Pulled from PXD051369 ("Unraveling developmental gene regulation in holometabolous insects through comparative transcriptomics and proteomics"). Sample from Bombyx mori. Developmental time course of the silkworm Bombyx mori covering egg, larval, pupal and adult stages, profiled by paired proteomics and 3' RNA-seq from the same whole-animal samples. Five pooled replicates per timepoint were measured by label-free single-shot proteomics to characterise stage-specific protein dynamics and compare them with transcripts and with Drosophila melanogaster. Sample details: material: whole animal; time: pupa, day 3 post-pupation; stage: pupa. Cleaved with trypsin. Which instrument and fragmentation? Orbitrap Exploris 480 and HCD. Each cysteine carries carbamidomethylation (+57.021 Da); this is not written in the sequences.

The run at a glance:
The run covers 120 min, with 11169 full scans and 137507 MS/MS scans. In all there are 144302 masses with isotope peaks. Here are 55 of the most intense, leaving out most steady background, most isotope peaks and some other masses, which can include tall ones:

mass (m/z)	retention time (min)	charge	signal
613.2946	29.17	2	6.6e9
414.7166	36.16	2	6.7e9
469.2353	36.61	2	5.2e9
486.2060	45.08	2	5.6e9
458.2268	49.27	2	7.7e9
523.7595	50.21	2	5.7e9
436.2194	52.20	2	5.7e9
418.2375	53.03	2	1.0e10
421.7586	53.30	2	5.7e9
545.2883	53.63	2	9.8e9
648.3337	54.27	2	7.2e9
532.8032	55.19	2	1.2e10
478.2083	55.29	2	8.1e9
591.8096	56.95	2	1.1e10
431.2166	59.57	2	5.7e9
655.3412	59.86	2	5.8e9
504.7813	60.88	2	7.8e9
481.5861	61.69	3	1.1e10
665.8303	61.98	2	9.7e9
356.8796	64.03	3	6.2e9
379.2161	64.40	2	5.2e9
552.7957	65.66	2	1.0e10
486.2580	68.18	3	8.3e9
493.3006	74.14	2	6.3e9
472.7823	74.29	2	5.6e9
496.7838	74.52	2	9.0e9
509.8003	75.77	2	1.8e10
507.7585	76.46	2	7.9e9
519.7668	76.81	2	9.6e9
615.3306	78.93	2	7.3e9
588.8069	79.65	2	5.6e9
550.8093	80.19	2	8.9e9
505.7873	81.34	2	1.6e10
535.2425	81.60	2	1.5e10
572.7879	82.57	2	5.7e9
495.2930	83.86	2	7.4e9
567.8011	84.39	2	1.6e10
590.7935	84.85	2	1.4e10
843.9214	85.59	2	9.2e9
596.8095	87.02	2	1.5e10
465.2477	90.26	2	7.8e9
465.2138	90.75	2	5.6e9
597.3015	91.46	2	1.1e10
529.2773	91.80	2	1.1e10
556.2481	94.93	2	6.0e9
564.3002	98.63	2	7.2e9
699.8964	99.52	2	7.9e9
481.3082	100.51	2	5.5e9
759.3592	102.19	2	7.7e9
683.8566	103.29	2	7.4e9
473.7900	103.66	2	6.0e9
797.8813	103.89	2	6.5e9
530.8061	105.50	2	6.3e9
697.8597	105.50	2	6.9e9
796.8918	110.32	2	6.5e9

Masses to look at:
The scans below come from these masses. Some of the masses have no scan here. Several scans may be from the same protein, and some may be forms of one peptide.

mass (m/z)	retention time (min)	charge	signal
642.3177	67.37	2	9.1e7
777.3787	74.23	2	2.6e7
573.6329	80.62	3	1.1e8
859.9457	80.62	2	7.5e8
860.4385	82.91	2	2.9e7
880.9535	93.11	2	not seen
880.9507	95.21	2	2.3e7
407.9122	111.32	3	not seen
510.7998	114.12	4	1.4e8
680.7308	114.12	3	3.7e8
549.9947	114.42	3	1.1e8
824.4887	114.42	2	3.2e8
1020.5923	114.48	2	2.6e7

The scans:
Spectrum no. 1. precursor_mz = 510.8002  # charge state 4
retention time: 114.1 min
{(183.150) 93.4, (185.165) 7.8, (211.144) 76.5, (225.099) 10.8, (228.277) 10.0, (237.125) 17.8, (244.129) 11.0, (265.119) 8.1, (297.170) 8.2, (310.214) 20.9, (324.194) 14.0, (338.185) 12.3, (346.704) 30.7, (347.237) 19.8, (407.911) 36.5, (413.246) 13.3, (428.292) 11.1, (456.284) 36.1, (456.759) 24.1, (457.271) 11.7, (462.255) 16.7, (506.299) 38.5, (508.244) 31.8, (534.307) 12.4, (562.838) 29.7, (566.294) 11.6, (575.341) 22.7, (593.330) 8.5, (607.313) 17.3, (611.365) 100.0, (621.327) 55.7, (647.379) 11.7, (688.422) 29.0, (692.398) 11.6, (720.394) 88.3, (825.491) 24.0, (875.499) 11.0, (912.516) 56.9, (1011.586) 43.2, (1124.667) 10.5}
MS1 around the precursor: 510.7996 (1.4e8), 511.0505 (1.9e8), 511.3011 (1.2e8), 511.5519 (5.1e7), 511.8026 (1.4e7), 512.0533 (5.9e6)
Candidates, best first:
1. TYKDIVVPLVSHLIDSLK (99%)
From: Apolipophorins (A0A8R2AHC4)
Assignments:
- internal PL-CO, 183.150
- internal PL, 211.144
- internal SH, 225.099
- a2, 237.125
- internal KD, 244.129
- b2, 265.119
- internal VPL, 310.214
- internal SHL, 338.185
- y11+++, 407.911
- y7++, 413.246
- internal KDIV, 456.284
- y8++, 456.759
- y4, 462.255
- y9++, 506.299
- b4, 508.244
- internal PLVSH, 534.307
- y10++, 562.838
- y5, 575.341
- a5, 593.330
- y11++, 611.365
- b5, 621.327
- y6, 688.422
- a6, 692.398
- b6, 720.394
- y7, 825.491
- y8, 912.516
- y9, 1011.586
- y10, 1124.667

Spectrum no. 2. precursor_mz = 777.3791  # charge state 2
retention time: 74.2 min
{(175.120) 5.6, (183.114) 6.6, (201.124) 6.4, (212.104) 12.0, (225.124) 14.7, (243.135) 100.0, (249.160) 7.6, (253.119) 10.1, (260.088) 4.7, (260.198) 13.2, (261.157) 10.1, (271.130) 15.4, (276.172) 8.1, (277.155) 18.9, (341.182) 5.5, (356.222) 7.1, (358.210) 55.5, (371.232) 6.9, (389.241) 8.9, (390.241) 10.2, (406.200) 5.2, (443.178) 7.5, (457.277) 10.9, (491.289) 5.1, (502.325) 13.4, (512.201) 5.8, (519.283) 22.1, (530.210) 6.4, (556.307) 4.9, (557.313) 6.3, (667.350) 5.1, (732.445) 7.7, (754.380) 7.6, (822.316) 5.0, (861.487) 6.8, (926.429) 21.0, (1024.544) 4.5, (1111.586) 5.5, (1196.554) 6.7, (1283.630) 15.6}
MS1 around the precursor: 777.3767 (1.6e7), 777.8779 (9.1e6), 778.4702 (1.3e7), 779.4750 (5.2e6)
Candidates, best first:
1. (+42.01)-DIGDSYEFKVPNK (80%)
From: Apolipophorins (A0A8R2AHC4), if the peptide is right
Assignments:
- internal PN, 212.104
- a2, 243.135
- b2-H2O, 253.119
- internal GDS, 260.088
- y2, 261.157
- b2, 271.130
- internal FK, 276.172
- y3-NH3, 341.182
- y3, 358.210
- b4, 443.178
- y4, 457.277
- b5-H2O, 512.201
- b5, 530.210
- y6, 732.445
- b7, 822.316
- y7, 861.487
- y8, 1024.544
- y9, 1111.586
- b10, 1196.554
- y11, 1283.630

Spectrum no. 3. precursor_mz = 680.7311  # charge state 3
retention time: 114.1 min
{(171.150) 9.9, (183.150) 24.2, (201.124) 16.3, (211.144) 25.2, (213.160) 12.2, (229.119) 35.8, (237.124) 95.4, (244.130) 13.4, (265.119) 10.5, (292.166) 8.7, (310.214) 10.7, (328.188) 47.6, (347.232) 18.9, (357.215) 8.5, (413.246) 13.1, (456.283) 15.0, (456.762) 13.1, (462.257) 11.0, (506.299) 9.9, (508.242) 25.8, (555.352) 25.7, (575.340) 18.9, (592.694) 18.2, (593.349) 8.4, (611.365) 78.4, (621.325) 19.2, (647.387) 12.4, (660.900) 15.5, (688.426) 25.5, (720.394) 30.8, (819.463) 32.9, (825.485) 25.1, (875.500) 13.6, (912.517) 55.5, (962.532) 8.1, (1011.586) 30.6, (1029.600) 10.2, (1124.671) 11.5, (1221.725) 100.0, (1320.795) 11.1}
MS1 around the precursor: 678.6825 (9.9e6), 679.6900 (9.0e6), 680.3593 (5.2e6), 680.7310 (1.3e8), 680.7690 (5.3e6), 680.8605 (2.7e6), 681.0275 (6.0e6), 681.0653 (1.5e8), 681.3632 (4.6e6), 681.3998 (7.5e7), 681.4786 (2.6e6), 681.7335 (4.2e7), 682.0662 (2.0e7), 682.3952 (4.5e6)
Same neutral mass as scan 1, at another charge and at about the same time. Recurring here: scan 1's y7, y7++, y8, y8++, y9, y9++, y10 and y11++.
Candidates, best first:
1. TYKDIVVPLVSHLIDSLK (99%)
From: Apolipophorins (A0A8R2AHC4)
Assignments:
- internal PL-CO, 183.150
- internal SL, 201.124
- internal PL, 211.144
- internal IV, 213.160
- internal DI, 229.119
- a2, 237.124
- internal KD, 244.130
- b2, 265.119
- internal YK, 292.166
- internal VPL, 310.214
- internal DIV, 328.188
- y3, 347.232
- internal KDI, 357.215
- y7++, 413.246
- internal KDIV, 456.283
- y8++, 456.762
- y4, 462.257
- y9++, 506.299
- b4, 508.242
- y5, 575.340
- y16+++, 592.694
- y11++, 611.365
- b5, 621.325
- internal PLVSHL, 647.387
- y12++, 660.900
- y6, 688.426
- b6, 720.394
- b7, 819.463
- y7, 825.485
- y8, 912.517
- y9, 1011.586
- b9, 1029.600
- y10, 1124.671
- y11, 1221.725
- y12, 1320.795

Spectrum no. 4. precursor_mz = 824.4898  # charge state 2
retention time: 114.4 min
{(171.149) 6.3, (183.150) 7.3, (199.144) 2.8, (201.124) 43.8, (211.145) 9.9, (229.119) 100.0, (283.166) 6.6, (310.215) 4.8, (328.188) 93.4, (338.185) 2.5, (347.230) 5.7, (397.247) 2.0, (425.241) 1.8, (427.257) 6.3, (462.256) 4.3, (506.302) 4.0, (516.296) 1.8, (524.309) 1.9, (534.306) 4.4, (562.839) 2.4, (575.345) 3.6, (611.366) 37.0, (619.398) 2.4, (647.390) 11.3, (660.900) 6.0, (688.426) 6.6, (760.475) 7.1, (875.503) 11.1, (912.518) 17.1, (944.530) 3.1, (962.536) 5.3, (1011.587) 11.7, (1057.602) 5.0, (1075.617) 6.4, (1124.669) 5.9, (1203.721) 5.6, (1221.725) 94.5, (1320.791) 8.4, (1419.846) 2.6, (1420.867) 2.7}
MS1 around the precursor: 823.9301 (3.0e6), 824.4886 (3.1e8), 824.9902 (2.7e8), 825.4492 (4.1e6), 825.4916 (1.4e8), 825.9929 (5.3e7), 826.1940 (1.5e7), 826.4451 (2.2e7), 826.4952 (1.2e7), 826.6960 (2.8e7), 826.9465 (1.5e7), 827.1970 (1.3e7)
Against scan 3, this peptide measures about 392.21 Da lighter. Recurring here: that scan's y6, y8, y9, y10, y11, y11++, y12 and y12++. Moved by the same mass: that scan's b5 to 229.119 (b2 here), b6 to 328.188 (b3 here), b7 to 427.257 (b4 here).
Candidates, best first:
1. DIVVPLVSHLIDSLK (99%)
From: Apolipophorins (A0A8R2AHC4)
Assignments:
- internal VV-CO, 171.149
- internal PL-CO, 183.150
- internal VV, 199.144
- a2, 201.124
- internal PL, 211.145
- b2, 229.119
- internal VPL, 310.215
- b3, 328.188
- internal SHL, 338.185
- y3, 347.230
- internal PLVS, 397.247
- b4, 427.257
- y4, 462.256
- b5, 524.309
- internal PLVSH, 534.306
- y10++, 562.839
- y5, 575.345
- y11++, 611.366
- internal PLVSHL, 647.390
- y12++, 660.900
- y6, 688.426
- y8, 912.518
- y9, 1011.587
- y10, 1124.669
- y11-H2O, 1203.721
- y11, 1221.725
- y12, 1320.791

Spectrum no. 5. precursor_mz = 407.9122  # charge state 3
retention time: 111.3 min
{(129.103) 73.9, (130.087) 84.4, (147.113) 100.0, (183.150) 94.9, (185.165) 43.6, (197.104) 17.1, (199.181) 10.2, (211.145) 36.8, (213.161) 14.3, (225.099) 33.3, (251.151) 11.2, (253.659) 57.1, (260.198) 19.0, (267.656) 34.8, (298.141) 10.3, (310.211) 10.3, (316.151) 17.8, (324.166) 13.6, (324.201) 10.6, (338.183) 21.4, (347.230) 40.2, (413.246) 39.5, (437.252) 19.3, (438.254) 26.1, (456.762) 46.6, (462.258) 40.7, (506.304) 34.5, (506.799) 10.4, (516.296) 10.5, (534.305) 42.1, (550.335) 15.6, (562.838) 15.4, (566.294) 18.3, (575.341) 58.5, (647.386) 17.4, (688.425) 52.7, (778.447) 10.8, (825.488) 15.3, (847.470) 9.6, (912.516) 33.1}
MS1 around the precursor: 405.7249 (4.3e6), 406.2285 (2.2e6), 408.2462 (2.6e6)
Against scan 4, this peptide measures about 426.25 Da lighter. Recurring here: scan 4's y3, y4, y5, y6, y8 and y10++.
Candidates, best first:
1. PLVSHLIDSLK (99%)
From: Apolipophorins (A0A8R2AHC4)
Assignments:
- y1-H2O, 129.103
- y1-NH3, 130.087
- y1, 147.113
- a2, 183.150
- internal LV-CO, 185.165
- internal SH-CO, 197.104
- b2, 211.145
- internal LV, 213.161
- internal SH, 225.099
- internal HL, 251.151
- y2, 260.198
- b5++, 267.656
- internal IDS-H2O, 298.141
- b3, 310.211
- internal IDS, 316.151
- internal VSH, 324.166
- b6++, 324.201
- internal SHL, 338.183
- y3, 347.230
- y7++, 413.246
- internal LVSH, 437.252
- b8++, 438.254
- y8++, 456.762
- y4, 462.258
- b5-H2O, 516.296
- b5, 534.305
- y10++, 562.838
- y5, 575.341
- b6, 647.386
- y6, 688.425
- y7, 825.488
- y8, 912.516

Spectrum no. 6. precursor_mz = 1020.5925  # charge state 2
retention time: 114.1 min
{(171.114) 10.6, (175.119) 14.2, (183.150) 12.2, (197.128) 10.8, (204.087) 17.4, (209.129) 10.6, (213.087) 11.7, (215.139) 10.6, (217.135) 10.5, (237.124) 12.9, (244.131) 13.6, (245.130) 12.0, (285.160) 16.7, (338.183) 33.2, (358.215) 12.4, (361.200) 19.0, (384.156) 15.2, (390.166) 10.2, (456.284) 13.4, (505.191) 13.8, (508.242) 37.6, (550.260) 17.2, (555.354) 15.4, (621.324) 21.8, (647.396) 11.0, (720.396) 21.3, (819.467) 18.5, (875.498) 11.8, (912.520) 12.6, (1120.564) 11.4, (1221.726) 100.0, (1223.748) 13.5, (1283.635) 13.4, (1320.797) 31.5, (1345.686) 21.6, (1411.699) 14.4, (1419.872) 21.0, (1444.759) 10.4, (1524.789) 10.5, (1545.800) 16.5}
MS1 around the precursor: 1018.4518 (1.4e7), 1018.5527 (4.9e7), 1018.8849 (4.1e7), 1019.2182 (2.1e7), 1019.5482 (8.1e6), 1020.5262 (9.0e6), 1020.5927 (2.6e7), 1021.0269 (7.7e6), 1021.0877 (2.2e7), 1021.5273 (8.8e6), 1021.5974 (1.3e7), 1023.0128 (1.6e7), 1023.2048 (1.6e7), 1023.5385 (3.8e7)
The same neutral mass as scan 3, at another charge and at about the same time. The peaks in common include scan 3's b4, b5, b6, b7, y8, y11 and y12.
Candidates, best first:
1. TYKDIVVPLVSHLIDSLK (90%)
From: Apolipophorins (A0A8R2AHC4)
Assignments:
- a2, 237.124
- internal SHL, 338.183
- internal KDIV, 456.284
- b4, 508.242
- b5, 621.324
- internal PLVSHL, 647.396
- b6, 720.396
- b7, 819.467
- y8, 912.520
- y11, 1221.726
- y12, 1320.797
- y13, 1419.872
Likely co-fragmented peptide: YYGITVTDDNLVVIDWR, 2+, precursor 1021.52. Ions: y1 175.119, y2 361.200, b3 384.156, y11 1345.686, y12 1444.759, y13 1545.800

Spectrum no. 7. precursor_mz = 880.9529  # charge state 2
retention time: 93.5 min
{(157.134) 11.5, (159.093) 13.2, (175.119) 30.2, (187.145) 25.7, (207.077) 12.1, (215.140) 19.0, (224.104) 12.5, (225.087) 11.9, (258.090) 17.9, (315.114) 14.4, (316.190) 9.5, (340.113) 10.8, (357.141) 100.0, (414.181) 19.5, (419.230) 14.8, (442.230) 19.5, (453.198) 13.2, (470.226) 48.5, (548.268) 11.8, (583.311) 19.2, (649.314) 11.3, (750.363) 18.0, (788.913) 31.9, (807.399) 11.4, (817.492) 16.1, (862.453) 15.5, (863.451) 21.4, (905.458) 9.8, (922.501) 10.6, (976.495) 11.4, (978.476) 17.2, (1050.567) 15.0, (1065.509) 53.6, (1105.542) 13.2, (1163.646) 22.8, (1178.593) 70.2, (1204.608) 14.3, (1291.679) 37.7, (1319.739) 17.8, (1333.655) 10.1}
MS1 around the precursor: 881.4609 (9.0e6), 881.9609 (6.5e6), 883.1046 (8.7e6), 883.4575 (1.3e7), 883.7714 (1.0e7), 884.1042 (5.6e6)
Candidates, best first:
1. (+42.01)-QADIILSVETTESNAK (75%)
From: Apolipophorins (A0A8R2AHC4), if the peptide is right
Assignments:
- b2-H2O, 224.104
- b2-NH3, 225.087
- b3-NH3, 340.113
- b3, 357.141
- y4, 419.230
- a4, 442.230
- b4-NH3, 453.198
- b4, 470.226
- y5, 548.268
- b5, 583.311
- y6, 649.314
- y7, 750.363
- y9, 978.476
- y10, 1065.509
- y11, 1178.593
- y12, 1291.679

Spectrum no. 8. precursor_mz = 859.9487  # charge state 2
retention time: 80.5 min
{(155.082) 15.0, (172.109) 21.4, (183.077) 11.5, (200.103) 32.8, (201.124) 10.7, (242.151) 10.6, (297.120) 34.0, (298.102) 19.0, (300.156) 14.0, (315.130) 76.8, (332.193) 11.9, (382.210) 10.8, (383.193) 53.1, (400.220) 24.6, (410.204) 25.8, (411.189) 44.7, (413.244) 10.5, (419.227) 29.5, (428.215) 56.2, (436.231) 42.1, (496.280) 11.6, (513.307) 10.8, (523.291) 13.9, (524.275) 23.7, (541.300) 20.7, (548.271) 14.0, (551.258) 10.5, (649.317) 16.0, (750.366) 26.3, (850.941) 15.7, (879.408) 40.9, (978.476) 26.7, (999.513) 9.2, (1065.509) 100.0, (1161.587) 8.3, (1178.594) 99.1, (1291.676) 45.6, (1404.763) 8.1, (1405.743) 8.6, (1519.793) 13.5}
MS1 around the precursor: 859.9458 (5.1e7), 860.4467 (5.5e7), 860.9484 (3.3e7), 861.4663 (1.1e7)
Candidates, best first:
1. QADIILSVETTESNAK (99%)
From: Apolipophorins (A0A8R2AHC4)
Assignments:
- a2, 172.109
- b2-NH3, 183.077
- b2, 200.103
- y2-NH3, 201.124
- b3-H2O, 297.120
- b3-NH3, 298.102
- internal ADI, 300.156
- b3, 315.130
- y3, 332.193
- a4, 400.220
- b4-H2O, 410.204
- b4-NH3, 411.189
- internal ADII, 413.244
- y4, 419.227
- b4, 428.215
- a5, 513.307
- b5-H2O, 523.291
- b5-NH3, 524.275
- b5, 541.300
- y5, 548.271
- y6, 649.317
- y7, 750.366
- precursor-H2O++, 850.941
- y8, 879.408
- y9, 978.476
- y10, 1065.509
- y11, 1178.594
- y12, 1291.676
- y13, 1404.763
- y14, 1519.793

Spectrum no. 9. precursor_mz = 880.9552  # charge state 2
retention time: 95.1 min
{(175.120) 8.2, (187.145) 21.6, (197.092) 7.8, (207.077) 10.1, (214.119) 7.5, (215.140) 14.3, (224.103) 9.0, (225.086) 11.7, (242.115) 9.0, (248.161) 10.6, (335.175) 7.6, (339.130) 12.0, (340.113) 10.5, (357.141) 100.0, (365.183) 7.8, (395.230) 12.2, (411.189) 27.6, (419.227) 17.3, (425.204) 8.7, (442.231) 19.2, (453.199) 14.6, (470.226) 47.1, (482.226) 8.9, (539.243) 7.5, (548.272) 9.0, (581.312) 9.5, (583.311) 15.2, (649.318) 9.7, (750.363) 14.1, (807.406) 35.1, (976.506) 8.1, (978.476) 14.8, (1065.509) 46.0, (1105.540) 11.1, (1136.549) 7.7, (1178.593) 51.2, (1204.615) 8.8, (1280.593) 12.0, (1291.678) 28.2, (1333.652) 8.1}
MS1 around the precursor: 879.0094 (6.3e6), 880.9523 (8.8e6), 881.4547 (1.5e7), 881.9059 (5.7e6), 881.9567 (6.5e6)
Relative to scan 8, this peptide measures about 42.01 Da heavier. Recurring here: that scan's y4, y5, y6, y7, y9, y10, y11 and y12. Moved by the same mass: scan 8's b2 to 242.115, b3 to 357.141, b4 to 470.226, b5 to 583.311.
Candidates, best first:
1. (+42.01)-QADIILSVETTESNAK (75%)
From: Apolipophorins (A0A8R2AHC4), if the peptide is right
Assignments:
- a2, 214.119
- b2-H2O, 224.103
- b2-NH3, 225.086
- b2, 242.115
- b3-H2O, 339.130
- b3-NH3, 340.113
- b3, 357.141
- y4, 419.227
- a4, 442.231
- b4-NH3, 453.199
- b4, 470.226
- y5, 548.272
- b5, 583.311
- y6, 649.318
- y7, 750.363
- y9, 978.476
- y10, 1065.509
- y11, 1178.593
- y12, 1291.678

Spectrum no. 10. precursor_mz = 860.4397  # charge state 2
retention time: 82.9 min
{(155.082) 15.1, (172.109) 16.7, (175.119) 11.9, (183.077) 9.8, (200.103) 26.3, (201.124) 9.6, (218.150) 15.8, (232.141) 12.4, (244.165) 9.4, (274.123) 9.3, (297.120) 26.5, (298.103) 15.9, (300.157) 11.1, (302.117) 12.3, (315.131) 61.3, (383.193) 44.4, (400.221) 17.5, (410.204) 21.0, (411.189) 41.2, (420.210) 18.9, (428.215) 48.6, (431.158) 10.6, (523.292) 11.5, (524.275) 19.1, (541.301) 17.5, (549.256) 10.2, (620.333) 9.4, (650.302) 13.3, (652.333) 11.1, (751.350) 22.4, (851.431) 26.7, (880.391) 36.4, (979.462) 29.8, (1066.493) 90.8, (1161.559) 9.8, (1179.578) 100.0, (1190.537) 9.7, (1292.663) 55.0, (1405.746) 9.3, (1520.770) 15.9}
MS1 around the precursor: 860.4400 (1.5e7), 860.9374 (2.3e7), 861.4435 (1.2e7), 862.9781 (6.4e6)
Compared with scan 8, this peptide measures about 0.98 Da heavier. Shared peaks include that scan's b2, b3, b4 and b5. Moved by the same mass: scan 8's y4 to 420.210, y5 to 549.256, y6 to 650.302, y7 to 751.350, y8 to 880.391.
Candidates, best first:
1. QADIILSVETTESN(+0.98)AK (98%)
From: Apolipophorins (A0A8R2AHC4)
Assignments:
- a2, 172.109
- b2-NH3, 183.077
- b2, 200.103
- y2-NH3, 201.124
- y2, 218.150
- b3-H2O, 297.120
- b3-NH3, 298.103
- internal ADI, 300.157
- b3, 315.131
- a4, 400.221
- b4-H2O, 410.204
- b4-NH3, 411.189
- y4, 420.210
- b4, 428.215
- b5-H2O, 523.292
- b5-NH3, 524.275
- b5, 541.301
- y5, 549.256
- y6, 650.302
- y7, 751.350
- precursor-H2O++, 851.431
- y8, 880.391
- y9, 979.462
- y10, 1066.493
- y11-H2O, 1161.559
- y11, 1179.578
- y12, 1292.663
- y13, 1405.746
- y14, 1520.770

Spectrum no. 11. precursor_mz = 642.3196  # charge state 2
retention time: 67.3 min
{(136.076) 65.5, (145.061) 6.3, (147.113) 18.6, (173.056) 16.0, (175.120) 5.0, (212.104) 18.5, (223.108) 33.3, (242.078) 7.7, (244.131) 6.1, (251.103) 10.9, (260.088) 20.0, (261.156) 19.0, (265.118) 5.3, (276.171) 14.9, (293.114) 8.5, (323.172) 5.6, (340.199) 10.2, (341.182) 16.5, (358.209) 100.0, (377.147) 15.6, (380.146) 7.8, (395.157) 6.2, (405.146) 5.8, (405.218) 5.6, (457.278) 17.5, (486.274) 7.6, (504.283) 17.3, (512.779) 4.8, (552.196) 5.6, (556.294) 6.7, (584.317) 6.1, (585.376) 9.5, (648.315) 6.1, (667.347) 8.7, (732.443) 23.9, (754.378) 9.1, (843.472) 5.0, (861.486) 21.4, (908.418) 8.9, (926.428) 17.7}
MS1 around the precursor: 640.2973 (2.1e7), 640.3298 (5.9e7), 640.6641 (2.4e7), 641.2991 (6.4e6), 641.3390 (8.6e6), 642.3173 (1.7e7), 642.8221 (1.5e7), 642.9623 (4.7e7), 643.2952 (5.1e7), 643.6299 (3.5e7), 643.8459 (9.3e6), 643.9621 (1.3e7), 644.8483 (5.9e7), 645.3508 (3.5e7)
Candidates, best first:
1. GDSYEFKVPNK (99%)
From: Apolipophorins (A0A8R2AHC4)
Assignments:
- Imm-Y, 136.076
- a2, 145.061
- y1, 147.113
- b2, 173.056
- internal PN, 212.104
- internal SY-CO, 223.108
- b3-H2O, 242.078
- y2-NH3, 244.131
- internal SY, 251.103
- b3, 260.088
- y2, 261.156
- internal YE-CO, 265.118
- internal FK, 276.171
- internal YE, 293.114
- y3-H2O, 340.199
- y3-NH3, 341.182
- y3, 358.209
- internal SYE, 380.146
- b4-H2O, 405.146
- internal EFK, 405.218
- y4, 457.278
- internal EFKV, 504.283
- y8++, 512.779
- b5, 552.196
- y9++, 556.294
- y5, 585.376
- y6, 732.443
- y7-H2O, 843.472
- y7, 861.486
- b8-H2O, 908.418
- b8, 926.428

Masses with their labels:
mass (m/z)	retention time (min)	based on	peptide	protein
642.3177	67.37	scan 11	GDSYEFKVPNK	Apolipophorins (A0A8R2AHC4)
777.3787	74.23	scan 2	(+42.01)-DIGDSYEFKVPNK (uncertain)	Apolipophorins (A0A8R2AHC4), if the peptide is right
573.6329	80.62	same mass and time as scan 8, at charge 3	QADIILSVETTESNAK	Apolipophorins (A0A8R2AHC4)
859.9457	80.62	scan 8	QADIILSVETTESNAK	Apolipophorins (A0A8R2AHC4)
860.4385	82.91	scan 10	QADIILSVETTESN(+0.98)AK	Apolipophorins (A0A8R2AHC4)
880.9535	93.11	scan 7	(+42.01)-QADIILSVETTESNAK (uncertain)	Apolipophorins (A0A8R2AHC4), if the peptide is right
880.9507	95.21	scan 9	(+42.01)-QADIILSVETTESNAK (uncertain)	Apolipophorins (A0A8R2AHC4), if the peptide is right
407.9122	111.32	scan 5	PLVSHLIDSLK	Apolipophorins (A0A8R2AHC4)
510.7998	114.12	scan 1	TYKDIVVPLVSHLIDSLK	Apolipophorins (A0A8R2AHC4)
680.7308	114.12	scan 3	TYKDIVVPLVSHLIDSLK	Apolipophorins (A0A8R2AHC4)
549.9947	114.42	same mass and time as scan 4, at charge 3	DIVVPLVSHLIDSLK	Apolipophorins (A0A8R2AHC4)
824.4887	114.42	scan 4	DIVVPLVSHLIDSLK	Apolipophorins (A0A8R2AHC4)
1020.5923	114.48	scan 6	TYKDIVVPLVSHLIDSLK	Apolipophorins (A0A8R2AHC4)

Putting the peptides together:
- Scans 1, 3, 4, 5, 6, 8, 10 and 11: 5 peptides of Apolipophorins (A0A8R2AHC4). These scans cover residues 3010-3054 of its 3317 residues. Scans 2, 7 and 9 may belong here too.